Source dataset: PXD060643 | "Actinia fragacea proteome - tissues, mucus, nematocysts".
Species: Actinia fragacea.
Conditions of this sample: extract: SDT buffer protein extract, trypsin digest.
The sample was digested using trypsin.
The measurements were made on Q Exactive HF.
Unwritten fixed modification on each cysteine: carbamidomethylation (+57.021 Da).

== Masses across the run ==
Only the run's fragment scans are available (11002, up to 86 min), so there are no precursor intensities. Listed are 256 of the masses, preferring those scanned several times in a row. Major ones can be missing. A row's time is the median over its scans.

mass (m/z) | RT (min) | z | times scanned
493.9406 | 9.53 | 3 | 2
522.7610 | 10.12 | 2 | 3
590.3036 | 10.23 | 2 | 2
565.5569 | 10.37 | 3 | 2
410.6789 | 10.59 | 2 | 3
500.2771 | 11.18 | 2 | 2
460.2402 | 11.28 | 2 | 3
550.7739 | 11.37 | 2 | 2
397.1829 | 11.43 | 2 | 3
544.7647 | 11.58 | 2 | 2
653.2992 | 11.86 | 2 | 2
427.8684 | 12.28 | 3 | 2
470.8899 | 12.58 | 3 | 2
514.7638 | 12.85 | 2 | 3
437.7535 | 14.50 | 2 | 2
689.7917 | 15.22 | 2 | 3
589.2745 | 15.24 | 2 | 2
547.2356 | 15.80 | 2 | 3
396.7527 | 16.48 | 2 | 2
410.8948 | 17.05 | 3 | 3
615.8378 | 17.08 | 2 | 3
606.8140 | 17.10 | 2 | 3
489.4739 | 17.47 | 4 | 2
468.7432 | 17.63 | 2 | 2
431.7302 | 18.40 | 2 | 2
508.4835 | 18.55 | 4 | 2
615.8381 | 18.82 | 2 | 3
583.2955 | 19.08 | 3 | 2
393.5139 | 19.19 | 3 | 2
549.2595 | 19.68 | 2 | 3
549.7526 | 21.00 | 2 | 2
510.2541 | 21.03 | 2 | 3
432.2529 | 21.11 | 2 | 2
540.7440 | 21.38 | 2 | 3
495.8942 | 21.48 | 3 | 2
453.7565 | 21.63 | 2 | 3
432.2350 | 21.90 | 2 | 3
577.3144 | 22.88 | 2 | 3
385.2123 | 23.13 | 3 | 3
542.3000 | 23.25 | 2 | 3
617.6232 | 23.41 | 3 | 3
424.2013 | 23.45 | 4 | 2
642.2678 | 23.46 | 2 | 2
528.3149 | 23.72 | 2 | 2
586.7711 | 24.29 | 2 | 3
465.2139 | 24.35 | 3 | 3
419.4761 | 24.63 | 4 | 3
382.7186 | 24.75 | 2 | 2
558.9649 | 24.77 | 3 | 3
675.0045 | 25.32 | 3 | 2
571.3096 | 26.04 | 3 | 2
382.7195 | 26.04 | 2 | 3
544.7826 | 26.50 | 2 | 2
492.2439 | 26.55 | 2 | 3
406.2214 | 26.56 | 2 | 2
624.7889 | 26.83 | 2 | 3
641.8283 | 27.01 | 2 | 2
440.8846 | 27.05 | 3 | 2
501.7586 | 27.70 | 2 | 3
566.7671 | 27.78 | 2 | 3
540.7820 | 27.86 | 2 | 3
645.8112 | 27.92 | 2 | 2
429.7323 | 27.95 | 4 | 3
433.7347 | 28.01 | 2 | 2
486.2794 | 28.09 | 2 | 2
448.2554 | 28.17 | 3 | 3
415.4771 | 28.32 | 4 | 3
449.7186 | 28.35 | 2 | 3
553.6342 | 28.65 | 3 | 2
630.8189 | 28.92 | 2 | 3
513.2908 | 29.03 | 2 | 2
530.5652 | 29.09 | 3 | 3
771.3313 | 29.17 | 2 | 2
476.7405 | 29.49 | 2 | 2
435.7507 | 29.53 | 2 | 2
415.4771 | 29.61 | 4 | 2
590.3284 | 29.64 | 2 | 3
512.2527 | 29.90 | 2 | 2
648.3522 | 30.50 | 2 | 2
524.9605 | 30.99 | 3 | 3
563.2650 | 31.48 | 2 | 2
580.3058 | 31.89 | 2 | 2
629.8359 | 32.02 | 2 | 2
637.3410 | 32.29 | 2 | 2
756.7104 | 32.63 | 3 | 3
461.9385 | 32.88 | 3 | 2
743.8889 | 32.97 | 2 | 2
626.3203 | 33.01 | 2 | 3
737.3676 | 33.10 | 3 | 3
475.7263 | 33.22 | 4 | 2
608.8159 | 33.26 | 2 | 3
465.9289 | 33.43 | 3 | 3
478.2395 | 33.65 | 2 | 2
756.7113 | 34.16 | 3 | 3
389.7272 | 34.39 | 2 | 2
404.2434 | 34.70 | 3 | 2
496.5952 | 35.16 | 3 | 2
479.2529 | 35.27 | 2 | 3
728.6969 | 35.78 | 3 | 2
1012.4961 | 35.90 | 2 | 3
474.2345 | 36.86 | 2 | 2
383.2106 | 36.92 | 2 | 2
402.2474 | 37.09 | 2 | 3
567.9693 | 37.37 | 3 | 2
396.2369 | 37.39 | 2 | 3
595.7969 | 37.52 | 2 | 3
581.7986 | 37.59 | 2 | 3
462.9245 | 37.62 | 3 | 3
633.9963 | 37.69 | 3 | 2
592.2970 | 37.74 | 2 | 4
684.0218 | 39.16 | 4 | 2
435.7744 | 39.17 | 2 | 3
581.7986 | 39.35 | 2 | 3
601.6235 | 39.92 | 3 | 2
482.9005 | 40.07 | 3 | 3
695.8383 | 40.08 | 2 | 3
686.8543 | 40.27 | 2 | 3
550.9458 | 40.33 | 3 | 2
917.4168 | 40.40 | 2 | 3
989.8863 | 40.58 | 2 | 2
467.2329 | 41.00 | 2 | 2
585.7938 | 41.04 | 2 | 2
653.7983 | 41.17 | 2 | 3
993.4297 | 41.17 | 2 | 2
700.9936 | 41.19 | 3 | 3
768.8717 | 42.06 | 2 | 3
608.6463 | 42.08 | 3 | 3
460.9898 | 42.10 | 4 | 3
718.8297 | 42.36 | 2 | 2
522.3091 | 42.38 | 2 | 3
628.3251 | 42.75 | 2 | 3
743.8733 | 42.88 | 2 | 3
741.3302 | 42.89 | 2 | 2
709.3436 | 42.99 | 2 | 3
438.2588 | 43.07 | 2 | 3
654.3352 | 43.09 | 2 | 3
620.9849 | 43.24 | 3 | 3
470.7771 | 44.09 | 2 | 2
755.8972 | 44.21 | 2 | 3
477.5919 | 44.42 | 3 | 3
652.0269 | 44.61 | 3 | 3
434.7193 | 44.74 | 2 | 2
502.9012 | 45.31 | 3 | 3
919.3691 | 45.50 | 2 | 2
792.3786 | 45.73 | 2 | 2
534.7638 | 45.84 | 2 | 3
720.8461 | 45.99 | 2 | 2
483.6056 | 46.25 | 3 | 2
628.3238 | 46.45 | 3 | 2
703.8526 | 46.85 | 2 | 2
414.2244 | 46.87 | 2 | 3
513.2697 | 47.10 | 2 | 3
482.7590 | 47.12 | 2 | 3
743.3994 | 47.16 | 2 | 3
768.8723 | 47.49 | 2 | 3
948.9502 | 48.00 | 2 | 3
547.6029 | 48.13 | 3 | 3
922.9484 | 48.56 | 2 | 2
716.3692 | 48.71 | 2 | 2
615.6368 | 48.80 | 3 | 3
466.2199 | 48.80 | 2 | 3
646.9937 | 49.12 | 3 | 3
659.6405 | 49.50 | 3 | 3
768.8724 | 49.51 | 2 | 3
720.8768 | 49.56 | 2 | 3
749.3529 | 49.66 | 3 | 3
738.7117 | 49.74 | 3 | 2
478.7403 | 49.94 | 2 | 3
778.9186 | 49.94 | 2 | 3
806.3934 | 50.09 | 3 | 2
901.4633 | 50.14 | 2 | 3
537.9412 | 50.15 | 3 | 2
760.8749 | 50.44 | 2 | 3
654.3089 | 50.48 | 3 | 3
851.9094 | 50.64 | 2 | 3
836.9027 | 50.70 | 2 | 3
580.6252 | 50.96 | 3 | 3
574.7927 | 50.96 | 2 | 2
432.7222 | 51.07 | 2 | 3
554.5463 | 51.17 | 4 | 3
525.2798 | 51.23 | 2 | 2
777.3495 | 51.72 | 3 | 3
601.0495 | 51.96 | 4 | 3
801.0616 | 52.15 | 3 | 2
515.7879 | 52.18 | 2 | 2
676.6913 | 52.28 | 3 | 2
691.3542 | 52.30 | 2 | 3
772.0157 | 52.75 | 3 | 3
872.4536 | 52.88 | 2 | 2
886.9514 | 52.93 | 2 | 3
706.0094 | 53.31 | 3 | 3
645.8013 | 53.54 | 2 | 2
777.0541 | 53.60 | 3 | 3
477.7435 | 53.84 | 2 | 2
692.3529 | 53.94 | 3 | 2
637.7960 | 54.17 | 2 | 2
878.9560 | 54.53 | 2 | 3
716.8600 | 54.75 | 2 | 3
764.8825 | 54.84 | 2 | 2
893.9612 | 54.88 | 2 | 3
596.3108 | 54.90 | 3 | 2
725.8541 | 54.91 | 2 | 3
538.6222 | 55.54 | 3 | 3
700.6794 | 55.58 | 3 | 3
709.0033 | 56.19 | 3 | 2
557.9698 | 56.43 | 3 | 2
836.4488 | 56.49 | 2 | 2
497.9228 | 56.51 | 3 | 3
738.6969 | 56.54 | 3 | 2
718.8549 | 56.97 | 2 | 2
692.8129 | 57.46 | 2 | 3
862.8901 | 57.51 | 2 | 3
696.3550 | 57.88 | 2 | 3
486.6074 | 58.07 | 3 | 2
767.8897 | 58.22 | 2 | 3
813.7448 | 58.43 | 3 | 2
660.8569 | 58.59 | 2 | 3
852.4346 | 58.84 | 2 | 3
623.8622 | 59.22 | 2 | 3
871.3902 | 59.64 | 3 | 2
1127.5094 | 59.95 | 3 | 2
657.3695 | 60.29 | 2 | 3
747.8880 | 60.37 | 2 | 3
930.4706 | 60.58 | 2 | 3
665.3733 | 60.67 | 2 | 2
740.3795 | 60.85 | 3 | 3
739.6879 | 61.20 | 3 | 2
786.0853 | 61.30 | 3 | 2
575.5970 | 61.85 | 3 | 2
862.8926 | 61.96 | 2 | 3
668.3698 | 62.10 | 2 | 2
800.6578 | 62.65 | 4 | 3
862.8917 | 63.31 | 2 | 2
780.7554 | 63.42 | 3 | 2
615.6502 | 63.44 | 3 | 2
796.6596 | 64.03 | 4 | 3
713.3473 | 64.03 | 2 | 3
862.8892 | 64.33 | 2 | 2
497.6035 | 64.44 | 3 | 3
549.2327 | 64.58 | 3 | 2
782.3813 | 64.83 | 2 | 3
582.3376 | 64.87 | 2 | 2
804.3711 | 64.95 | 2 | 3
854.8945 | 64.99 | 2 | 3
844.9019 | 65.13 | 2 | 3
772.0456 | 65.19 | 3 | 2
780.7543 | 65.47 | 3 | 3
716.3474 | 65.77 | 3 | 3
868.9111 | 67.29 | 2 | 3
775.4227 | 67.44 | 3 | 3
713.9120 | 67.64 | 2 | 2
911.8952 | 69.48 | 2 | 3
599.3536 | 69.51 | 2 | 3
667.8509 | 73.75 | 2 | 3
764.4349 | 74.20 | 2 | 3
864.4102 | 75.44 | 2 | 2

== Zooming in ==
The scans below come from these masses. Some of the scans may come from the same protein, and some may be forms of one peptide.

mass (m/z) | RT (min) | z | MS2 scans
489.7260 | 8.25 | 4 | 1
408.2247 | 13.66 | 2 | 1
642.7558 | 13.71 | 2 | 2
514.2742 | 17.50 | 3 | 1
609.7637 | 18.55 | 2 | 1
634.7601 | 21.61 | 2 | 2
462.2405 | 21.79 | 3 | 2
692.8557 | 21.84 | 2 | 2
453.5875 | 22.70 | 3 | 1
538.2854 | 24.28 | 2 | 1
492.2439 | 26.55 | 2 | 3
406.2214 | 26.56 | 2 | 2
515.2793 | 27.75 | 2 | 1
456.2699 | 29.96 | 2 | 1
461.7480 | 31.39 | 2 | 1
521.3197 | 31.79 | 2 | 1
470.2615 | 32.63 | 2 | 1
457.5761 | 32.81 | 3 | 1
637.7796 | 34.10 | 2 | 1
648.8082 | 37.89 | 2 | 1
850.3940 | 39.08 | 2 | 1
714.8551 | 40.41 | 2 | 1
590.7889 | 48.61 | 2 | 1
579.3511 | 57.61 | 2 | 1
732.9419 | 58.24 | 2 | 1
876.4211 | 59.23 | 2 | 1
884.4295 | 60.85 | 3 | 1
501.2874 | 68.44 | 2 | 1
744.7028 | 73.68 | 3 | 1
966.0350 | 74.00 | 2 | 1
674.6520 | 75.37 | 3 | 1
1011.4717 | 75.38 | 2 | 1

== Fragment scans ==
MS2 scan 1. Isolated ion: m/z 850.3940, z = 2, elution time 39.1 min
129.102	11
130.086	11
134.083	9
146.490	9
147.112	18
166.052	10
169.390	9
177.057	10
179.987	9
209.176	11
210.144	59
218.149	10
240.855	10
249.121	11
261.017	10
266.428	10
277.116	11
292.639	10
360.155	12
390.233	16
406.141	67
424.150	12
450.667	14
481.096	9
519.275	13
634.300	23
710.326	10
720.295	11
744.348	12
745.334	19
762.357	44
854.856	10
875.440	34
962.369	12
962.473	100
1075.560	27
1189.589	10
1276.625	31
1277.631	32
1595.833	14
Peak assignments: {"147.112": "y(1) +K", "218.149": "y(2) +A", "390.233": "y(4) +AT", "519.275": "y(5) +E", "634.300": "y(6) +D", "762.357": "y(7) +Q", "875.440": "y(8) +I", "962.473": "y(9) +S", "1075.560": "y(10) +L", "1189.589": "y(11) +N", "1276.625": "y(12) +S", "277.116": "b(2) +EF", "424.150": "b(3) +M[Oxidation]", "129.102": "y(1)-H2O", "130.086": "y(1)-NH3", "744.348": "y(7)-H2O", "745.334": "y(7)-NH3", "360.155": "b(3)-CH4SO", "406.141": "b(3)-H2O", "720.295": "b(6)-H2O", "249.121": "a(2)", "1277.631": "y(12) iso1"}
Peptide: EFM[Oxidation]SNLSIQDEATAK
Confidence: firm, 99%
Protein: Flagellar radial spoke protein 2-like (LOC116303235, A0A6P8INH3, Actinia tenebrosa)

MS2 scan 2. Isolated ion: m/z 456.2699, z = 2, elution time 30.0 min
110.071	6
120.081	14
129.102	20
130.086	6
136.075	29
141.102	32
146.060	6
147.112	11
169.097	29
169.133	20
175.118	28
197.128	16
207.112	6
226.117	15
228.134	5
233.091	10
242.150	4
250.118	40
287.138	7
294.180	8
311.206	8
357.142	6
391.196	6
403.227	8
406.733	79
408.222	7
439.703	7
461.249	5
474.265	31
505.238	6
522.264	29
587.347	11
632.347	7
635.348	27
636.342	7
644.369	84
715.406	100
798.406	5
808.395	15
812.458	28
Peak assignments: {"175.118": "y(1) +R", "403.227": "y(3) +ID", "474.265": "y(4) +A", "587.347": "y(5) +L", "294.180": "y(5)++", "644.369": "y(6) +G", "715.406": "y(7) +A", "812.458": "y(8) +P", "406.733": "y(8)++", "197.128": "b(2) +VP", "169.133": "a(2)", "141.102": "internal PA-CO", "169.097": "internal PA", "226.117": "internal PAG", "242.150": "internal AGL"}
Peptide: VPAGLAIDR
Confidence: firm, 99%
Protein: Cuticle collagen 1-like (LOC116299669, A0A6P8IDG1, Actinia tenebrosa)

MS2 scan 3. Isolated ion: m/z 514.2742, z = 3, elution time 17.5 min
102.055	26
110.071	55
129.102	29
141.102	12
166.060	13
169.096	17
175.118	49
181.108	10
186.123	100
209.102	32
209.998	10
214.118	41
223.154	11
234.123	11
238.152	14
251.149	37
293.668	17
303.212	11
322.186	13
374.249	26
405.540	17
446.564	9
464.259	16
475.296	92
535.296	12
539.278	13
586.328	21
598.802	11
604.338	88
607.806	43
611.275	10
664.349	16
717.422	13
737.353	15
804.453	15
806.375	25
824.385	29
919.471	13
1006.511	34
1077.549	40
Peak assignments: {"175.118": "y(1) +R", "303.212": "y(2) +K", "374.249": "y(3) +A", "475.296": "y(4) +T", "238.152": "y(4)++", "604.338": "y(5) +E", "717.422": "y(6) +L", "804.453": "y(7) +S", "1006.511": "y(9) +SD", "1077.549": "y(10) +A", "539.278": "y(10)++", "607.806": "y(11)++ +H", "405.540": "y(11)+++", "664.349": "y(12)++ +L", "214.118": "b(2) +NV", "464.259": "b(4) +LH", "535.296": "b(5) +A", "737.353": "b(7) +SD", "824.385": "b(8) +S", "586.328": "y(5)-H2O", "293.668": "y(5)-H2O++", "598.802": "y(11)-H2O++", "806.375": "b(8)-H2O", "186.123": "a(2)", "181.108": "internal HA-CO", "209.102": "internal HA", "223.154": "internal LH-CO", "251.149": "internal LH", "322.186": "internal LHA", "102.055": "immonium E", "110.071": "immonium H"}
Peptide: NVLHASDSLETAKR
Confidence: firm, 99%
Protein: Nucleoside diphosphate kinase (LOC116296968, A0A6P8I8H1, Actinia tenebrosa)

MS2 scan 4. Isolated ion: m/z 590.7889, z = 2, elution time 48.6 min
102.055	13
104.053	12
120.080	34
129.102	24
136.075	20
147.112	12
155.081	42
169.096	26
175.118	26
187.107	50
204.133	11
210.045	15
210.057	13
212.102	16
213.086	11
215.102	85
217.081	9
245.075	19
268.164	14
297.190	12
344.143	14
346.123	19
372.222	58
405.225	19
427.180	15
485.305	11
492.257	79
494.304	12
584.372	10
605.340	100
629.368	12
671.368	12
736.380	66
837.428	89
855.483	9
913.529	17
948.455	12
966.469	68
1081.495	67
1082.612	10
Peak assignments: {"175.118": "y(1) +R", "405.225": "y(3) +MV", "492.257": "y(4) +S", "605.340": "y(5) +L", "736.380": "y(6) +M", "837.428": "y(7) +T", "966.469": "y(8) +E", "1081.495": "y(9) +D", "215.102": "b(2) +VD", "344.143": "b(3) +E", "948.455": "y(8)-H2O", "427.180": "b(4)-H2O", "187.107": "a(2)", "217.081": "internal DE-CO", "245.075": "internal DE", "346.123": "internal DET", "102.055": "immonium E", "104.053": "immonium M"}
Peptide: VDETMLSMVR
Confidence: firm, 99%
Protein: Lethal(2) giant larvae protein homolog 1-like isoform X1 (LOC116296285, A0A6P8I5D4, Actinia tenebrosa)

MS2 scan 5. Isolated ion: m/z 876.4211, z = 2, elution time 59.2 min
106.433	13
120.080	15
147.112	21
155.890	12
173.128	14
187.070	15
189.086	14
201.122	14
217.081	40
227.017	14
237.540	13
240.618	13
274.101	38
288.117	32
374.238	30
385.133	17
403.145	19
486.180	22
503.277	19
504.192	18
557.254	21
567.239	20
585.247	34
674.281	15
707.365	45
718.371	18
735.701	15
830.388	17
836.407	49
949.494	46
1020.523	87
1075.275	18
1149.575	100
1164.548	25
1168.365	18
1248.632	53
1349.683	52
Peak assignments: {"147.112": "y(1) +K", "374.238": "y(3) +NL", "503.277": "y(4) +E", "707.365": "y(6) +GF", "836.407": "y(7) +E", "949.494": "y(8) +I", "1020.523": "y(9) +A", "1149.575": "y(10) +E", "1248.632": "y(11) +V", "1349.683": "y(12) +T", "217.081": "b(2) +SE", "274.101": "b(3) +G", "403.145": "b(4) +E", "504.192": "b(5) +T", "385.133": "b(4)-H2O", "486.180": "b(5)-H2O", "585.247": "b(6)-H2O", "189.086": "a(2)", "173.128": "internal TV-CO", "187.070": "internal EG", "201.122": "internal TV", "288.117": "internal GET", "120.080": "immonium F"}
Peptide: SEGETVEAIEGFENLK
Confidence: firm, 99%
Protein: Lethal(2) giant larvae protein homolog 1-like isoform X1 (LOC116296285, A0A6P8I5D4, Actinia tenebrosa)

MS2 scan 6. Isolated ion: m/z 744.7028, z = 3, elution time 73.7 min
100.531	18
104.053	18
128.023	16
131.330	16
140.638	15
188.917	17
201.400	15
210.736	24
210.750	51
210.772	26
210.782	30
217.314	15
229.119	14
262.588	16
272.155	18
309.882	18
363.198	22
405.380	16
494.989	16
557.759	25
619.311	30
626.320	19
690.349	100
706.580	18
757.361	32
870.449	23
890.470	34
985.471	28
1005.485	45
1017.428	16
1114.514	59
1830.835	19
Peak assignments: {"363.198": "y(3) +STR", "619.311": "y(5) +QQ", "690.349": "y(6) +A", "890.470": "y(8) +SI", "1005.485": "y(9) +D", "626.320": "b(6)", "757.361": "b(7) +M", "870.449": "b(8) +L", "985.471": "b(9) +D", "1114.514": "b(10) +E", "557.759": "b(10)++", "104.053": "immonium M"}
Peptide: RPSVDAMLDELDSIAQQSTR
Confidence: firm, 99%
Protein: Paxillin-like isoform X1 (LOC116305734, A0A6P8J055, Actinia tenebrosa)

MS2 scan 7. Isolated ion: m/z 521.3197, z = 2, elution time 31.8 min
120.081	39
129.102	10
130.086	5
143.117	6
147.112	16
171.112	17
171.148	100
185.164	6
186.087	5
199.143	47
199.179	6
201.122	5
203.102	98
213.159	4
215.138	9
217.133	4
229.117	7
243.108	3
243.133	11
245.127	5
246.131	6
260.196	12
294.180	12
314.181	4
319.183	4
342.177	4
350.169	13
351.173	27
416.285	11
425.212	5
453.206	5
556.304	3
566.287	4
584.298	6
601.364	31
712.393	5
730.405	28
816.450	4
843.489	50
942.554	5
Peak assignments: {"147.112": "y(1) +K", "260.196": "y(2) +I", "416.285": "y(4) +GV", "601.364": "y(6) +GQ", "730.405": "y(7) +E", "843.489": "y(8) +L", "942.554": "y(9) +V", "199.143": "b(2) +VV", "129.102": "y(1)-H2O", "130.086": "y(1)-NH3", "712.393": "y(7)-H2O", "171.148": "a(2)", "185.164": "internal VL-CO", "186.087": "internal GQ", "213.159": "internal VL", "215.138": "internal LE-CO", "243.108": "internal GQG", "243.133": "internal LE", "342.177": "internal GQGV"}
Peptide: VVLEGQGVIK
Confidence: firm, 99%
Protein: Nucleoside diphosphate kinase (LOC116296968, A0A6P8I8H1, Actinia tenebrosa)

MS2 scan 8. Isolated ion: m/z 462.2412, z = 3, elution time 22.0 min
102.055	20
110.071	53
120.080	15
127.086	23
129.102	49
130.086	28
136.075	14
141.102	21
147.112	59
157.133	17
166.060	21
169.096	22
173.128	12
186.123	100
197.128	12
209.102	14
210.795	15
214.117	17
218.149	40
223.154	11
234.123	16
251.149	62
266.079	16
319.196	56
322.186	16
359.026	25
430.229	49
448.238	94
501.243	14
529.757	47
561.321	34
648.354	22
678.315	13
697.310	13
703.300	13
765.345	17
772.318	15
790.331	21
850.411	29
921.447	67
Compared with scan 3, the neutral mass is about 156.10 Da lighter. The peaks in common include scan 3's b(2). Shifted by that mass: that scan's y(2) to 147.112 (y(1) here), y(3) to 218.149 (y(2) here), y(4) to 319.196 (y(3) here), y(5) to 448.238 (y(4) here), y(6) to 561.321 (y(5) here).
Peak assignments: {"147.112": "y(1) +K", "218.149": "y(2) +A", "319.196": "y(3) +T", "448.238": "y(4) +E", "561.321": "y(5) +L", "648.354": "y(6) +S", "850.411": "y(8) +SD", "921.447": "y(9) +A", "529.757": "y(10)++ +H", "214.117": "b(2) +NV", "129.102": "y(1)-H2O", "130.086": "y(1)-NH3", "430.229": "y(4)-H2O", "186.123": "a(2)", "209.102": "internal HA", "223.154": "internal LH-CO", "251.149": "internal LH", "322.186": "internal LHA", "102.055": "immonium E", "110.071": "immonium H"}
Peptide: NVLHASDSLETAK
Confidence: firm, 99%
Protein: Nucleoside diphosphate kinase (LOC116296968, A0A6P8I8H1, Actinia tenebrosa)

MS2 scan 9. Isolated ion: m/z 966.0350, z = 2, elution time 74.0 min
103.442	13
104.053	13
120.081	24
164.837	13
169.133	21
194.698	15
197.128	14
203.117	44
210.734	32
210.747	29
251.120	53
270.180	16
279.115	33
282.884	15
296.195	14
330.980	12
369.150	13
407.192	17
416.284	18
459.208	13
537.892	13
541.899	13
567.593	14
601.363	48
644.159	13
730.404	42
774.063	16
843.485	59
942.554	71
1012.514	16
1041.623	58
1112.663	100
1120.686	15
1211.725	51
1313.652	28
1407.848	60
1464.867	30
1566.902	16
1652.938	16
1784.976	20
Against scan 7, this peptide measures about 889.43 Da heavier. The peaks in common include scan 7's y(4), y(6), y(7), y(8) and y(9).
Peak assignments: {"416.284": "y(4)", "601.363": "y(6) +GQ", "730.404": "y(7) +E", "843.485": "y(8) +L", "942.554": "y(9) +V", "1041.623": "y(10) +V", "1112.663": "y(11) +A", "1211.725": "y(12) +V", "1407.848": "y(14) +PV", "1464.867": "y(15) +G", "1652.938": "y(17) +ST", "279.115": "b(2) +FM", "251.120": "a(2)", "169.133": "internal PV-CO", "197.128": "internal PV", "270.180": "internal VVA", "296.195": "internal PVV", "104.053": "immonium M", "120.081": "immonium F"}
Peptide: FMSTGPVVAVVLEGQGVIK
Confidence: firm, 99%
Protein: Nucleoside diphosphate kinase (LOC116296968, A0A6P8I8H1, Actinia tenebrosa)

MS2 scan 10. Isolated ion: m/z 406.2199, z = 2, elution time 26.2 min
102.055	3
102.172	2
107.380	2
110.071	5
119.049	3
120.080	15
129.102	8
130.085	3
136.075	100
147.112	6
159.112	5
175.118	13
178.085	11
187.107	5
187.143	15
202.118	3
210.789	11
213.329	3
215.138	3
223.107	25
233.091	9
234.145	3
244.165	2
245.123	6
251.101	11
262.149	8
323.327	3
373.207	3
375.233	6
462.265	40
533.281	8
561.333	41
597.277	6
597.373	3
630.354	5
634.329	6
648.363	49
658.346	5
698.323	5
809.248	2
Peak assignments: {"175.118": "y(1) +R", "262.149": "y(2) +S", "375.233": "y(3) +I", "462.265": "y(4) +S", "561.333": "y(5) +V", "648.363": "y(6) +S", "251.101": "b(2) +YS", "245.123": "y(2)-NH3", "630.354": "y(6)-H2O", "233.091": "b(2)-H2O", "223.107": "a(2)", "159.112": "internal SV-CO", "187.107": "internal SV", "136.075": "immonium Y"}
Peptide: YSVSISR
Confidence: firm, 99%
Protein: Nucleoside diphosphate kinase (LOC116296968, A0A6P8I8H1, Actinia tenebrosa)

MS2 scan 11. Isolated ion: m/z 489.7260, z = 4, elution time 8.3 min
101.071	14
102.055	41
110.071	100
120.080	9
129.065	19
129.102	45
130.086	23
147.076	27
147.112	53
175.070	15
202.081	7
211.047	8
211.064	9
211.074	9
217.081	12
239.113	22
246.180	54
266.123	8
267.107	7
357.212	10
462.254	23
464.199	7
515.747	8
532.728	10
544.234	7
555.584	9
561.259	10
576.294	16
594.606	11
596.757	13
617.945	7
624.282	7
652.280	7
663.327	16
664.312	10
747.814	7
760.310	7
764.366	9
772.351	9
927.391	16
Peak assignments: {"147.112": "y(1) +K", "246.180": "y(2) +V", "462.254": "y(4) +SE", "576.294": "y(5) +N", "663.327": "y(6) +S", "764.366": "y(7) +T", "772.351": "y(13)++", "594.606": "y(15)+++ +TH", "175.070": "b(2) +SS", "927.391": "b(8)", "464.199": "b(8)++", "532.728": "b(9)++ +H", "596.757": "b(10)++ +Q", "747.814": "b(13)++ +TSN", "129.102": "y(1)-H2O", "130.086": "y(1)-NH3", "357.212": "y(3)-H2O", "147.076": "a(2)", "202.081": "internal SN", "217.081": "internal SE", "239.113": "internal TH", "266.123": "internal HQ", "267.107": "internal HE", "101.071": "immonium Q", "102.055": "immonium E", "110.071": "immonium H", "120.080": "immonium F"}
Peptide: SSTHETFHHQTSNSEVK
Confidence: firm, 99%
Protein: Lethal(2) giant larvae protein homolog 1-like isoform X1 (LOC116296285, A0A6P8I5D4, Actinia tenebrosa)

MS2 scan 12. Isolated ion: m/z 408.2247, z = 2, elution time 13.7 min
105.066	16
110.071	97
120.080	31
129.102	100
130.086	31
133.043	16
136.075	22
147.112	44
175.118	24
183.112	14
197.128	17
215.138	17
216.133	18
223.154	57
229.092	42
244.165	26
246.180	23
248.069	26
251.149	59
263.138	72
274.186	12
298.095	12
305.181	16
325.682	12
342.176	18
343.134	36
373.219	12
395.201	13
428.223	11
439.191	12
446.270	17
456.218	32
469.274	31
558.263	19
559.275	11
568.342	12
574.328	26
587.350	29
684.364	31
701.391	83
Peak assignments: {"147.112": "y(1) +K", "246.180": "y(2) +V", "587.350": "y(5) +LNN", "129.102": "y(1)-H2O", "130.086": "y(1)-NH3"}
Peptide: PMLNNVK
Confidence: speculative, 25%
Other possibilities: HLSSKPF - speculative, 20%
More than one sequence is compatible with the scan.

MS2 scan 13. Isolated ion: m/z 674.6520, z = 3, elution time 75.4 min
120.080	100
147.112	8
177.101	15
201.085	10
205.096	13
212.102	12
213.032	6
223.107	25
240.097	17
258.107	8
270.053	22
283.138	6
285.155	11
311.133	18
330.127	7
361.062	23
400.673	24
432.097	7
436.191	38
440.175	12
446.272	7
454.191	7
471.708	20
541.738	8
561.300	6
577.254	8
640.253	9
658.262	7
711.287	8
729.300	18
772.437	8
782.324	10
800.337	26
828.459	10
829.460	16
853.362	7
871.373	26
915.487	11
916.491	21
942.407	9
Peak assignments: {"223.107": "y(2) +FG", "454.191": "y(5) +SSG", "258.107": "b(2) +EQ", "658.262": "b(6)", "729.300": "b(7) +A", "800.337": "b(8) +A", "871.373": "b(9) +A", "942.407": "b(10) +A", "205.096": "y(2)-H2O", "240.097": "b(2)-H2O", "311.133": "b(3)-H2O", "440.175": "b(4)-H2O", "640.253": "b(6)-H2O", "711.287": "b(7)-H2O", "782.324": "b(8)-H2O", "853.362": "b(9)-H2O", "201.085": "internal AE", "285.155": "internal LGN", "330.127": "internal AEE", "120.080": "immonium F"}
Peptide: EQAEEAAAAAASALGNISSGFG
Confidence: good, 90%
Protein: Flagellar radial spoke protein 2-like (LOC116303235, A0A6P8INH3, Actinia tenebrosa)

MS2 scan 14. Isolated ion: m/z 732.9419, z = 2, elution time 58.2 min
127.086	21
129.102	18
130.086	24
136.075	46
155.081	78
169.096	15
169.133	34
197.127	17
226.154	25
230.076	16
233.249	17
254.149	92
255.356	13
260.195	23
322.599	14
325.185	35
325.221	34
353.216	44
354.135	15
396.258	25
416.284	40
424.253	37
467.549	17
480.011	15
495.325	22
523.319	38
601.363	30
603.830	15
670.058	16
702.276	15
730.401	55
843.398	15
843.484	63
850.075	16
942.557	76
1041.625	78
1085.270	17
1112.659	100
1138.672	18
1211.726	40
Relative to scan 7, this peptide measures about 423.24 Da heavier. Recurring here: scan 7's y(2), y(4), y(6), y(7), y(8) and y(9).
Peak assignments: {"260.195": "y(2) +IK", "416.284": "y(4) +GV", "601.363": "y(6) +GQ", "730.401": "y(7) +E", "843.484": "y(8) +L", "942.557": "y(9) +V", "1041.625": "y(10) +V", "1112.659": "y(11) +A", "1211.726": "y(12) +V", "155.081": "b(2) +GP", "254.149": "b(3) +V", "353.216": "b(4) +V", "424.253": "b(5) +A", "523.319": "b(6) +V", "129.102": "y(1)-H2O", "130.086": "y(1)-NH3", "127.086": "a(2)", "226.154": "a(3)", "325.221": "a(4)", "396.258": "a(5)", "495.325": "a(6)", "169.133": "internal PV-CO", "197.127": "internal PV"}
Peptide: GPVVAVVLEGQGVIK
Confidence: firm, 99%
Protein: Nucleoside diphosphate kinase (LOC116296968, A0A6P8I8H1, Actinia tenebrosa)

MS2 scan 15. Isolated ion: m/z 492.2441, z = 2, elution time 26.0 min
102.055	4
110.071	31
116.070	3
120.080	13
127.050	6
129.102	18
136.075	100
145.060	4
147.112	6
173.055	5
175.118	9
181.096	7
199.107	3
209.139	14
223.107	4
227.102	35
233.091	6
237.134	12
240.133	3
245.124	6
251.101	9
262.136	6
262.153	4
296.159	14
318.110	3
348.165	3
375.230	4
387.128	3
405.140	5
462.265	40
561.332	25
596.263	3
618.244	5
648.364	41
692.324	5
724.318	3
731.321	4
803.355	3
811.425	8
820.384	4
Compared with scan 10, the neutral mass is about 172.05 Da heavier. Recurring here: scan 10's y(1), y(2), y(3), y(4), y(5) and y(6).
Peak assignments: {"175.118": "y(1) +R", "262.153": "y(2) +S", "375.230": "y(3) +I", "462.265": "y(4) +S", "561.332": "y(5) +V", "648.364": "y(6) +S", "811.425": "y(7) +Y", "173.055": "b(2) +GD", "245.124": "y(2)-NH3", "318.110": "b(3)-H2O", "405.140": "b(4)-H2O", "145.060": "a(2)", "223.107": "internal YS-CO", "233.091": "internal YS-H2O", "251.101": "internal YS", "136.075": "immonium Y"}
Peptide: GDYSVSISR
Confidence: firm, 99%
Protein: Nucleoside diphosphate kinase (LOC116296968, A0A6P8I8H1, Actinia tenebrosa)

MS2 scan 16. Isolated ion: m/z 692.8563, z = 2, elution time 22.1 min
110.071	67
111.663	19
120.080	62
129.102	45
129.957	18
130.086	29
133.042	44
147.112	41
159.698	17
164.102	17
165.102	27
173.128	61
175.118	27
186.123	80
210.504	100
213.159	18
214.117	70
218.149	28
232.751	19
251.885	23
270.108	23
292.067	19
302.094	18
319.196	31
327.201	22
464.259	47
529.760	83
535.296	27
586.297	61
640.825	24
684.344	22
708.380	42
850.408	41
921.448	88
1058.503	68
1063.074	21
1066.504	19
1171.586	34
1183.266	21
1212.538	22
The same neutral mass as scan 8, in a different charge state and at about the same time. The peaks in common include scan 8's b(2), y(1), y(2), y(3), y(8), y(9) and y(10)++.
Peak assignments: {"147.112": "y(1) +K", "218.149": "y(2) +A", "319.196": "y(3) +T", "850.408": "y(8)", "921.448": "y(9) +A", "1058.503": "y(10) +H", "529.760": "y(10)++", "1171.586": "y(11) +L", "586.297": "y(11)++", "214.117": "b(2) +NV", "327.201": "b(3) +L", "464.259": "b(4) +H", "535.296": "b(5) +A", "1066.504": "b(10)", "129.102": "y(1)-H2O", "130.086": "y(1)-NH3", "186.123": "a(2)", "684.344": "precursor-NH3++", "213.159": "internal VL", "110.071": "immonium H"}
Peptide: NVLHASDSLETAK
Confidence: firm, 99%
Protein: Nucleoside diphosphate kinase (LOC116296968, A0A6P8I8H1, Actinia tenebrosa)

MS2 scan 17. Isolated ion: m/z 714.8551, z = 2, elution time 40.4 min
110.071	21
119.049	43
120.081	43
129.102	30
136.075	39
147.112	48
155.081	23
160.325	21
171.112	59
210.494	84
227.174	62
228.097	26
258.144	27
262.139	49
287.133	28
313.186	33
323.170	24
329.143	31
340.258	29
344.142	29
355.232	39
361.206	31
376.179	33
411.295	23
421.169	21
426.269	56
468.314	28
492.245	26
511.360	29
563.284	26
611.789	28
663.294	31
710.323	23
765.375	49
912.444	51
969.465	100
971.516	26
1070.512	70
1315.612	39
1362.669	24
Peak assignments: {"147.112": "y(1) +K", "262.139": "y(2) +D", "361.206": "y(3) +V", "492.245": "y(4) +M", "563.284": "y(5) +A", "912.444": "y(8) +FTT", "969.465": "y(9) +G", "1070.512": "y(10) +T", "1315.612": "y(13) +GST", "171.112": "b(2) +IG", "258.144": "b(3) +S", "765.375": "b(8)", "129.102": "y(1)-H2O", "120.081": "immonium F"}
Peptide: IGSTTGFTTAMVDK
Confidence: firm, 99%
Protein: Uncharacterized protein LOC116289900 (LOC116289900, A0A6P8HAR1, Actinia tenebrosa)

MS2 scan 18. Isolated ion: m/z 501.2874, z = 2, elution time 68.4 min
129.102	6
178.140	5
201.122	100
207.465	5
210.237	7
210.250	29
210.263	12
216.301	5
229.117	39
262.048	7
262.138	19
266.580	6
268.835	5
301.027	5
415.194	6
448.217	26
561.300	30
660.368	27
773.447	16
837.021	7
Peak assignments: {"262.138": "y(2) +DK", "448.217": "y(3) +W", "561.300": "y(4) +L", "660.368": "y(5) +V", "773.447": "y(6) +L", "229.117": "b(2) +DL", "129.102": "y(1)-H2O", "201.122": "a(2)", "415.194": "internal LWD"}
Peptide: DLLVLWDK
Confidence: firm, 99%
Protein: Spectrin beta chain (LOC116290061, A0A6P8HCV3, Actinia tenebrosa)

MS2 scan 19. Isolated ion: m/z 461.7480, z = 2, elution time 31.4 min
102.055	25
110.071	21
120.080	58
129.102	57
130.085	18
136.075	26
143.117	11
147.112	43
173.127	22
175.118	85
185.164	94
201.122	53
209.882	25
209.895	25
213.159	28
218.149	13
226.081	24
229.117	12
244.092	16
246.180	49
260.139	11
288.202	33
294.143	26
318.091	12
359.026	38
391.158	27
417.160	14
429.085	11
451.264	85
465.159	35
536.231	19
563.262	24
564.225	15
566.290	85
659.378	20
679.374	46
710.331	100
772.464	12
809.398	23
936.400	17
Peak assignments: {"147.112": "y(1) +K", "246.180": "y(2) +V", "563.262": "y(5) +SDD", "710.331": "y(6) +F", "809.398": "y(7) +V", "213.159": "b(2) +IV", "129.102": "y(1)-H2O", "130.085": "y(1)-NH3", "185.164": "a(2)", "318.091": "internal SDD", "417.160": "internal SDDV", "465.159": "internal FSDD", "120.080": "immonium F"}
Peptide: IVFSDDVK
Confidence: firm, 99%
Protein: Serine/threonine-protein phosphatase 6 regulatory subunit 3-like (LOC116301048, A0A6P8IGW5, Actinia tenebrosa)

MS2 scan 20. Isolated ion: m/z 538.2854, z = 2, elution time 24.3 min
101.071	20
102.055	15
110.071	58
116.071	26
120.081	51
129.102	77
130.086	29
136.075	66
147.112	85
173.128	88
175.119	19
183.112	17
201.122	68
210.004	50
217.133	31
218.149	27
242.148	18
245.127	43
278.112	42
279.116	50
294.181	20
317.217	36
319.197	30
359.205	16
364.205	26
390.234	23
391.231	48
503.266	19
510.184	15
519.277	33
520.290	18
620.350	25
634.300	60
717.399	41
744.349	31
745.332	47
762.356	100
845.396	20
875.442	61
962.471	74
Compared with scan 1, this peptide measures about 624.22 Da lighter. The peaks in common include scan 1's y(1), y(2), y(4), y(5), y(6), y(7), y(8) and y(9).
Peak assignments: {"147.112": "y(1) +K", "218.149": "y(2) +A", "319.197": "y(3) +T", "390.234": "y(4) +A", "519.277": "y(5) +E", "634.300": "y(6) +D", "762.356": "y(7) +Q", "875.442": "y(8) +I", "962.471": "y(9) +S", "201.122": "b(2) +LS", "129.102": "y(1)-H2O", "130.086": "y(1)-NH3", "744.349": "y(7)-H2O", "745.332": "y(7)-NH3", "183.112": "b(2)-H2O", "173.128": "a(2)", "242.148": "internal IQ", "101.071": "immonium Q", "102.055": "immonium E"}
Peptide: LSIQDEATAK
Confidence: firm, 99%
Protein: Flagellar radial spoke protein 2-like (LOC116303235, A0A6P8INH3, Actinia tenebrosa)

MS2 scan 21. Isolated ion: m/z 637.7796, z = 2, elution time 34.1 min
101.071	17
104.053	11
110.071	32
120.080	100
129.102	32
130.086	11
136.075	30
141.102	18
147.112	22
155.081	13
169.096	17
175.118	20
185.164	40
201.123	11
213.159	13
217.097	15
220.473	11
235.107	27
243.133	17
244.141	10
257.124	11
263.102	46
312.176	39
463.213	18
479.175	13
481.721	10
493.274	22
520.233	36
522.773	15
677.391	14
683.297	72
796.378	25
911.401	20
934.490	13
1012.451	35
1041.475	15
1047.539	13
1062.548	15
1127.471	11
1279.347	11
Peak assignments: {"147.112": "y(1) +K", "463.213": "y(5)", "520.233": "y(6) +G", "683.297": "y(7) +Y", "796.378": "y(8) +I", "911.401": "y(9) +D", "1012.451": "y(10) +T", "1127.471": "y(11) +D", "263.102": "b(2) +FD", "479.175": "b(4) +TD", "129.102": "y(1)-H2O", "130.086": "y(1)-NH3", "235.107": "a(2)", "120.080": "immonium F", "136.075": "immonium Y"}
Peptide: FDTDIYGSGGDK
Confidence: firm, 99%
Protein: Splicing factor 3B subunit 1 (LOC116293217, A0A6P8HJB8, Actinia tenebrosa)

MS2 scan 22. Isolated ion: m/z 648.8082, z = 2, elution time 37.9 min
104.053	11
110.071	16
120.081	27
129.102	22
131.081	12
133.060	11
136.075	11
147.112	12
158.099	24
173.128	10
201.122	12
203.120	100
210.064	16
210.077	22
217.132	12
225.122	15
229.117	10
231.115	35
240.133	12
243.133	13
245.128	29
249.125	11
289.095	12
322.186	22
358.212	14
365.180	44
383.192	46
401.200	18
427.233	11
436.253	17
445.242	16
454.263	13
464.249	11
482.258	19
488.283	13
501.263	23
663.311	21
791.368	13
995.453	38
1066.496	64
Peak assignments: {"147.112": "y(1) +K", "663.311": "y(6)", "791.368": "y(7) +Q", "995.453": "y(9) +GF", "1066.496": "y(10) +A", "231.115": "b(2) +MV", "129.102": "y(1)-H2O", "203.120": "a(2)", "104.053": "immonium M", "120.081": "immonium F"}
Peptide: MVAGFQCDAGLK
Confidence: good, 90%
Protein: Aminopeptidase (LOC116303099, A0A6P8IPN2, Actinia tenebrosa)

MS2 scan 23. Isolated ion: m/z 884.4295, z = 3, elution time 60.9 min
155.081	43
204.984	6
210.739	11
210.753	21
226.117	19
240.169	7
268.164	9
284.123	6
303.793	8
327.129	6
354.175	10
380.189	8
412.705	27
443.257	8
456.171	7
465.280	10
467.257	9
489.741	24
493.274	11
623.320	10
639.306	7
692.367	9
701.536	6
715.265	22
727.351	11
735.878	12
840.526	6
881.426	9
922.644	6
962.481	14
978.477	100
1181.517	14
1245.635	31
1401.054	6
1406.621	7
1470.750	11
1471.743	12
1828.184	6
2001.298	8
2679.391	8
Peak assignments: {"727.351": "y(7)", "412.705": "y(8)++ +P", "881.426": "y(9) +G", "978.477": "y(10) +P", "489.741": "y(10)++", "1245.635": "y(13) +PGL", "623.320": "y(13)++", "1470.750": "y(16) +PGA", "735.878": "y(16)++", "327.129": "b(4)", "456.171": "b(5) +E", "715.265": "b(8) +MGA", "1181.517": "b(14)", "1406.621": "b(17) +PGA", "155.081": "internal PG", "226.117": "internal GAP", "268.164": "internal GLP", "284.123": "internal PGE", "354.175": "internal PGAAG", "380.189": "internal PGAPG", "467.257": "internal PGAAGL", "493.274": "internal PGAPGL", "1471.743": "y(16) iso1"}
Peptide: GDPGEMGAPGAAGLPGAPGLPGPPGPM[Oxidation]GPR
Confidence: good, 90%
Protein: Cuticle collagen 1-like (LOC116299669, A0A6P8IDG1, Actinia tenebrosa)

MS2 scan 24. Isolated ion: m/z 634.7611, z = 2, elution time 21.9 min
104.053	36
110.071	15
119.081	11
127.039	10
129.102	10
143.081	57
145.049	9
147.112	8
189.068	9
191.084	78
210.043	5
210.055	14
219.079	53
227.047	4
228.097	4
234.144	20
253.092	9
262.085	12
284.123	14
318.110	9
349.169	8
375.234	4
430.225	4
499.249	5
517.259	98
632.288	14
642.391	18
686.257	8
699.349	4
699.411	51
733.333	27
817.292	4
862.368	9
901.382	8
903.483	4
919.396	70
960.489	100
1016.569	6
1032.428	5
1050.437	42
Peak assignments: {"147.112": "y(1) +K", "234.144": "y(2) +S", "349.169": "y(3) +D", "517.259": "y(5) +PA", "632.288": "y(6) +D", "733.333": "y(7) +T", "862.368": "y(8) +E", "919.396": "y(9) +G", "1050.437": "y(10) +M", "219.079": "b(2) +SM", "129.102": "y(1)-H2O", "499.249": "y(5)-H2O", "901.382": "y(9)-H2O", "1032.428": "y(10)-H2O", "191.084": "a(2)", "189.068": "internal MG", "284.123": "internal DPA", "318.110": "internal MGE", "104.053": "immonium M"}
Peptide: SMMGETDPADSK
Confidence: firm, 99%
Protein: Nucleoside diphosphate kinase (LOC116296968, A0A6P8I8H1, Actinia tenebrosa)

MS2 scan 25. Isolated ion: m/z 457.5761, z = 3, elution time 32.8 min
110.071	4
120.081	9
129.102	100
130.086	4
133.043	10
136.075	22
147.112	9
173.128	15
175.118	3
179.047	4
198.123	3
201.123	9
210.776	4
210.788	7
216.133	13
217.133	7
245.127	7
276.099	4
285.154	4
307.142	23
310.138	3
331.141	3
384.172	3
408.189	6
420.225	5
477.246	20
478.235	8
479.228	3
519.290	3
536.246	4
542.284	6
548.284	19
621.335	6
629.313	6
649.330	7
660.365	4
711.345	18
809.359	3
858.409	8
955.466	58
Peak assignments: {"147.112": "y(1) +K", "307.142": "y(2) +C", "420.225": "y(3) +L", "477.246": "y(4) +G", "548.284": "y(5) +A", "711.345": "y(6) +Y", "858.409": "y(7) +F", "955.466": "y(8) +P", "478.235": "y(8)++", "542.284": "y(9)++ +K", "629.313": "y(11)++ +SS", "201.123": "b(2) +LS", "660.365": "b(6)", "129.102": "y(1)-H2O", "130.086": "y(1)-NH3", "173.128": "a(2)", "198.123": "internal SK-H2O", "216.133": "internal SK", "217.133": "internal PF-CO", "245.127": "internal PF", "331.141": "internal GLC", "408.189": "internal PFY", "479.228": "internal PFYA", "536.246": "internal PFYAG", "649.330": "internal PFYAGL", "120.081": "immonium F", "133.043": "immonium C(cam)", "136.075": "immonium Y"}
Peptide: LSSKPFYAGLCK
Confidence: firm, 99%
Protein: Nucleoside diphosphate kinase (LOC116296968, A0A6P8I8H1, Actinia tenebrosa)

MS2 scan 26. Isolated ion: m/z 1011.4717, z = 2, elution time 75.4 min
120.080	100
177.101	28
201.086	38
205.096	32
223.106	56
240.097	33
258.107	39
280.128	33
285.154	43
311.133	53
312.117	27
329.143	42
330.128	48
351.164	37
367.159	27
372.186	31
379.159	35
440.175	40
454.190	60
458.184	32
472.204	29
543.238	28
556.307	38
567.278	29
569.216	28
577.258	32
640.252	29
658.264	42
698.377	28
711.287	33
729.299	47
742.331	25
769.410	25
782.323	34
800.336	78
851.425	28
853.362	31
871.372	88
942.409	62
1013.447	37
The same neutral mass as scan 13, in a different charge state and at about the same time. The peaks in common include scan 13's b(2), b(6), b(7), b(8), b(9), b(10), y(2) and y(5).
Peak assignments: {"223.106": "y(2) +FG", "280.128": "y(3) +G", "367.159": "y(4) +S", "454.190": "y(5) +S", "567.278": "y(6) +I", "851.425": "y(9) +LGN", "258.107": "b(2) +EQ", "329.143": "b(3) +A", "458.184": "b(4) +E", "658.264": "b(6) +EA", "729.299": "b(7) +A", "800.336": "b(8) +A", "871.372": "b(9) +A", "942.409": "b(10) +A", "1013.447": "b(11) +A", "205.096": "y(2)-H2O", "240.097": "b(2)-H2O", "311.133": "b(3)-H2O", "312.117": "b(3)-NH3", "440.175": "b(4)-H2O", "569.216": "b(5)-H2O", "640.252": "b(6)-H2O", "711.287": "b(7)-H2O", "782.323": "b(8)-H2O", "853.362": "b(9)-H2O", "201.086": "internal AE", "285.154": "internal LGN", "330.128": "internal AEE", "372.186": "internal GNIS", "379.159": "internal SSGF", "120.080": "immonium F"}
Peptide: EQAEEAAAAAASALGNISSGFG
Confidence: firm, 99%
Protein: Flagellar radial spoke protein 2-like (LOC116303235, A0A6P8INH3, Actinia tenebrosa)

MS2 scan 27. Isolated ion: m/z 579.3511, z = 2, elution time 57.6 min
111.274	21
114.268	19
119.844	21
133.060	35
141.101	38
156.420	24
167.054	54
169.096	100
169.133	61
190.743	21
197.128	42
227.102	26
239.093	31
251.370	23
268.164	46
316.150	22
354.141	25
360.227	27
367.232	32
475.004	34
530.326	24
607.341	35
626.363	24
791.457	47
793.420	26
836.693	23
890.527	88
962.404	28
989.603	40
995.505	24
Peak assignments: {"607.341": "y(5)", "791.457": "y(7) +AI", "890.527": "y(8) +V", "989.603": "y(9) +V", "169.096": "b(2) +AP", "268.164": "b(3) +V", "367.232": "b(4) +V", "141.101": "a(2)", "169.133": "internal PV-CO", "197.128": "internal PV", "360.227": "internal IFV"}
Peptide: APVVAIFVVDK
Confidence: good, 90%
Protein: Lethal(2) giant larvae protein homolog 1-like isoform X1 (LOC116296285, A0A6P8I5D4, Actinia tenebrosa)

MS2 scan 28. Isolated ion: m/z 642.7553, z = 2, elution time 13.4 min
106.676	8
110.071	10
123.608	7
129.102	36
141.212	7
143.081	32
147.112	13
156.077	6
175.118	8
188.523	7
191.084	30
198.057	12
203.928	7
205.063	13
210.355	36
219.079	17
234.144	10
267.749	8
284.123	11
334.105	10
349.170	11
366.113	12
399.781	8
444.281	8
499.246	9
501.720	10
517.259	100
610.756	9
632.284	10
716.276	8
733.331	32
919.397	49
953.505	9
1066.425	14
Against scan 24, this peptide measures about 15.99 Da heavier. The peaks in common include scan 24's b(2), y(1), y(2), y(3), y(5), y(6), y(7) and y(9). Shifted by that mass: scan 24's y(10) to 1066.425.
Peak assignments: {"147.112": "y(1) +K", "234.144": "y(2) +S", "349.170": "y(3) +D", "517.259": "y(5) +PA", "632.284": "y(6) +D", "733.331": "y(7) +T", "919.397": "y(9) +GE", "1066.425": "y(10) +M[Oxidation]", "219.079": "b(2) +SM", "366.113": "b(3) +M[Oxidation]", "129.102": "y(1)-H2O", "499.246": "y(5)-H2O", "191.084": "a(2)", "610.756": "precursor-CH4SO++", "205.063": "internal M[Oxidation]G", "284.123": "internal DPA", "334.105": "internal M[Oxidation]GE"}
Peptide: SMM[Oxidation]GETDPADSK
Confidence: firm, 99%
Protein: Nucleoside diphosphate kinase (LOC116296968, A0A6P8I8H1, Actinia tenebrosa)

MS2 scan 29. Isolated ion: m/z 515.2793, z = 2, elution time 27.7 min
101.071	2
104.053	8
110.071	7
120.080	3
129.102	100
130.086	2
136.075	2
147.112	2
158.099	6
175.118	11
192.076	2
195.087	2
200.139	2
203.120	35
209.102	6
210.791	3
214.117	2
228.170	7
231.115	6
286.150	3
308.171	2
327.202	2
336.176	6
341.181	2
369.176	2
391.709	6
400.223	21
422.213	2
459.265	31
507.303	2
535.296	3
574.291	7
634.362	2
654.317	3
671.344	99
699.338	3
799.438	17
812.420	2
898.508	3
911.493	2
Peak assignments: {"175.118": "y(1) +R", "459.265": "y(4) +GVQ", "574.291": "y(5) +D", "671.344": "y(6) +P", "336.176": "y(6)++", "799.438": "y(7) +K", "400.223": "y(7)++", "898.508": "y(8) +V", "231.115": "b(2) +MV", "286.150": "b(5)++ +KPD", "654.317": "y(6)-NH3", "391.709": "y(7)-NH3++", "203.120": "a(2)", "228.170": "internal VK", "341.181": "internal KPD", "369.176": "internal PDGV", "101.071": "immonium Q", "104.053": "immonium M"}
Peptide: MVKPDGVQR
Confidence: firm, 99%
Protein: Nucleoside diphosphate kinase (LOC116296968, A0A6P8I8H1, Actinia tenebrosa)

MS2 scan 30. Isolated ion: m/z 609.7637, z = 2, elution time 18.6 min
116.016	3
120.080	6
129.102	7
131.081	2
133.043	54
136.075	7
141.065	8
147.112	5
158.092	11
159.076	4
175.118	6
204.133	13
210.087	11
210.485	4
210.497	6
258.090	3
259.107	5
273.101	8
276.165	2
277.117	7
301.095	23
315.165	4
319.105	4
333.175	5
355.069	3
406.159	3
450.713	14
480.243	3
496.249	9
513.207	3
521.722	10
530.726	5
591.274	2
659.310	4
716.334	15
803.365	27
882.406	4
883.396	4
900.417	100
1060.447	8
Peak assignments: {"175.118": "y(1) +R", "276.165": "y(2) +T", "496.249": "y(4) +GY", "659.310": "y(5) +Y", "716.334": "y(6) +G", "803.365": "y(7) +S", "900.417": "y(8) +P", "450.713": "y(8)++", "1060.447": "y(9) +C", "530.726": "y(9)++", "159.076": "b(2) +GT", "319.105": "b(3) +C", "158.092": "y(1)-NH3", "882.406": "y(8)-H2O", "883.396": "y(8)-NH3", "521.722": "y(9)-H2O++", "141.065": "b(2)-H2O", "301.095": "b(3)-H2O", "131.081": "a(2)", "258.090": "internal CP", "133.043": "immonium C(cam)", "136.075": "immonium Y"}
Peptide: GTCPSGYGYTR
Confidence: firm, 99%
Protein: Kappa-actitoxin-Avd4e-like (LOC116288196, A0A6P8HE12, Actinia tenebrosa)

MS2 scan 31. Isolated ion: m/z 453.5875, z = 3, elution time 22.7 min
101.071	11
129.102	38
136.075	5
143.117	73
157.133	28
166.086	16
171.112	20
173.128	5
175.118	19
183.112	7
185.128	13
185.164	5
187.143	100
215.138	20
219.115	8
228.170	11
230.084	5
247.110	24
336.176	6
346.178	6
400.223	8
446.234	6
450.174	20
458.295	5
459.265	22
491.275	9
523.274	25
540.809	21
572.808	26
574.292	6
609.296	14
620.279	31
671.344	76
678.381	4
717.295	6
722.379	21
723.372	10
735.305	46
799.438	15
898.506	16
Against scan 29, this peptide measures about 329.20 Da heavier. Recurring here: scan 29's y(1), y(4), y(5), y(6), y(6)++, y(7), y(7)++ and y(8).
Peak assignments: {"175.118": "y(1) +R", "459.265": "y(4) +GVQ", "574.292": "y(5) +D", "671.344": "y(6) +P", "336.176": "y(6)++", "799.438": "y(7) +K", "400.223": "y(7)++", "898.506": "y(8) +V", "523.274": "y(9)++ +M[Oxidation]", "572.808": "y(10)++ +V", "215.138": "b(2) +TL", "491.275": "y(9)-CH4SO++", "540.809": "y(10)-CH4SO++", "187.143": "a(2)", "219.115": "internal VM[Oxidation]-CO", "228.170": "internal VK", "247.110": "internal VM[Oxidation]", "346.178": "internal VM[Oxidation]V", "101.071": "immonium Q"}
Peptide: TLVM[Oxidation]VKPDGVQR
Confidence: firm, 99%
Protein: Nucleoside diphosphate kinase (LOC116296968, A0A6P8I8H1, Actinia tenebrosa)

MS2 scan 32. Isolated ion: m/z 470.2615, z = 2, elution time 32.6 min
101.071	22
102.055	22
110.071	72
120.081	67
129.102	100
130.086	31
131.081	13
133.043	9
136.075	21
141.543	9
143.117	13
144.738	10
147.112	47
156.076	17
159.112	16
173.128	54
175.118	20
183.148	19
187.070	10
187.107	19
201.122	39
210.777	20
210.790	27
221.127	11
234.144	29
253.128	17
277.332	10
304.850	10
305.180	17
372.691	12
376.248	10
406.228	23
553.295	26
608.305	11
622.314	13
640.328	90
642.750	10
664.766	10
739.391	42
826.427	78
Peak assignments: {"147.112": "y(1) +K", "234.144": "y(2) +S", "305.180": "y(3) +A", "406.228": "y(4) +T", "553.295": "y(5) +F", "640.328": "y(6) +S", "739.391": "y(7) +V", "826.427": "y(8) +S", "201.122": "b(2) +LS", "129.102": "y(1)-H2O", "130.086": "y(1)-NH3", "622.314": "y(6)-H2O", "173.128": "a(2)", "159.112": "internal SV-CO", "187.107": "internal SV", "120.081": "immonium F"}
Peptide: LSVSFTASK
Confidence: firm, 99%
Protein: Lysosomal alpha-glucosidase-like (LOC116308764, A0A6P8J4W8, Actinia tenebrosa)

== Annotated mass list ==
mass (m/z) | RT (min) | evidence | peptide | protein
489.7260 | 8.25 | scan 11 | SSTHETFHHQTSNSEVK | Lethal(2) giant larvae protein homolog 1-like isoform X1 (A0A6P8I5D4)
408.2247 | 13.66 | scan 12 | PMLNNVK (only a guess) | -
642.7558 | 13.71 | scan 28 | SMM[Oxidation]GETDPADSK | Nucleoside diphosphate kinase (A0A6P8I8H1)
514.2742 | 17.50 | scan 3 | NVLHASDSLETAKR | Nucleoside diphosphate kinase (A0A6P8I8H1)
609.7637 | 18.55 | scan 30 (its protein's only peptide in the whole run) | GTCPSGYGYTR | Kappa-actitoxin-Avd4e-like (A0A6P8HE12) (rests on one peptide)
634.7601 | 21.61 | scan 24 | SMMGETDPADSK | Nucleoside diphosphate kinase (A0A6P8I8H1)
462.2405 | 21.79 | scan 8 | NVLHASDSLETAK | Nucleoside diphosphate kinase (A0A6P8I8H1)
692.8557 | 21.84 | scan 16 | NVLHASDSLETAK | Nucleoside diphosphate kinase (A0A6P8I8H1)
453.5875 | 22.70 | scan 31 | TLVM[Oxidation]VKPDGVQR | Nucleoside diphosphate kinase (A0A6P8I8H1)
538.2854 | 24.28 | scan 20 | LSIQDEATAK | Flagellar radial spoke protein 2-like (A0A6P8INH3)
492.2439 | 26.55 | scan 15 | GDYSVSISR | Nucleoside diphosphate kinase (A0A6P8I8H1)
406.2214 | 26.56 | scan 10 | YSVSISR | Nucleoside diphosphate kinase (A0A6P8I8H1)
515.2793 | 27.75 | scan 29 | MVKPDGVQR | Nucleoside diphosphate kinase (A0A6P8I8H1)
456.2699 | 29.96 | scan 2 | VPAGLAIDR | Cuticle collagen 1-like (A0A6P8IDG1)
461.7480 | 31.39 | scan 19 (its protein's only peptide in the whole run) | IVFSDDVK | Serine/threonine-protein phosphatase 6 regulatory subunit 3-like (A0A6P8IGW5) (rests on one peptide)
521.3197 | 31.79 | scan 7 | VVLEGQGVIK | Nucleoside diphosphate kinase (A0A6P8I8H1)
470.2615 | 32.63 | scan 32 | LSVSFTASK | Lysosomal alpha-glucosidase-like (A0A6P8J4W8)
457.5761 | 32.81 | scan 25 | LSSKPFYAGLCK | Nucleoside diphosphate kinase (A0A6P8I8H1)
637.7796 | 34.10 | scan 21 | FDTDIYGSGGDK | Splicing factor 3B subunit 1 (A0A6P8HJB8)
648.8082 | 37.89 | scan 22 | MVAGFQCDAGLK | Aminopeptidase (A0A6P8IPN2)
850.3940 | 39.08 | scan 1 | EFM[Oxidation]SNLSIQDEATAK | Flagellar radial spoke protein 2-like (A0A6P8INH3)
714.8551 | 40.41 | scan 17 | IGSTTGFTTAMVDK | Uncharacterized protein LOC116289900 (A0A6P8HAR1)
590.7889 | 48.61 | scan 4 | VDETMLSMVR | Lethal(2) giant larvae protein homolog 1-like isoform X1 (A0A6P8I5D4)
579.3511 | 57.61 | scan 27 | APVVAIFVVDK | Lethal(2) giant larvae protein homolog 1-like isoform X1 (A0A6P8I5D4)
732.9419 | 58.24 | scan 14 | GPVVAVVLEGQGVIK | Nucleoside diphosphate kinase (A0A6P8I8H1)
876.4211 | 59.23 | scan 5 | SEGETVEAIEGFENLK | Lethal(2) giant larvae protein homolog 1-like isoform X1 (A0A6P8I5D4)
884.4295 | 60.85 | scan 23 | GDPGEMGAPGAAGLPGAPGLPGPPGPM[Oxidation]GPR | Cuticle collagen 1-like (A0A6P8IDG1)
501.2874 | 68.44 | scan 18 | DLLVLWDK | Spectrin beta chain (A0A6P8HCV3)
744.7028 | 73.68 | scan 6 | RPSVDAMLDELDSIAQQSTR | Paxillin-like isoform X1 (A0A6P8J055)
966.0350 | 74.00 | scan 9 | FMSTGPVVAVVLEGQGVIK | Nucleoside diphosphate kinase (A0A6P8I8H1)
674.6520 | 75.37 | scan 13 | EQAEEAAAAAASALGNISSGFG | Flagellar radial spoke protein 2-like (A0A6P8INH3)
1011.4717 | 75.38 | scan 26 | EQAEEAAAAAASALGNISSGFG | Flagellar radial spoke protein 2-like (A0A6P8INH3)

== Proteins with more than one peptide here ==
- Scans 1, 13, 20 and 26: 3 peptides of Flagellar radial spoke protein 2-like (LOC116303235, A0A6P8INH3, Actinia tenebrosa). These scans cover residues 48-62 and 165-186 of its 187 residues.
- Scans 2 and 23: 2 peptides of Cuticle collagen 1-like (LOC116299669, A0A6P8IDG1, Actinia tenebrosa). These scans cover residues 125-154 and 200-208 of its 292 residues.
- Scans 3, 7, 8, 9, 10, 14, 15, 16, 24, 25, 28, 29 and 31: 11 peptides of Nucleoside diphosphate kinase (LOC116296968, A0A6P8I8H1, Actinia tenebrosa). These scans cover residues 8-19, 56-86, 90-101 and 107-129 of its 151 residues.
- Scans 4, 5, 11 and 27: 4 peptides of Lethal(2) giant larvae protein homolog 1-like isoform X1 (LOC116296285, A0A6P8I5D4, Actinia tenebrosa). These scans cover residues 693-702, 761-771, 1057-1073 and 1121-1136 of its 1192 residues.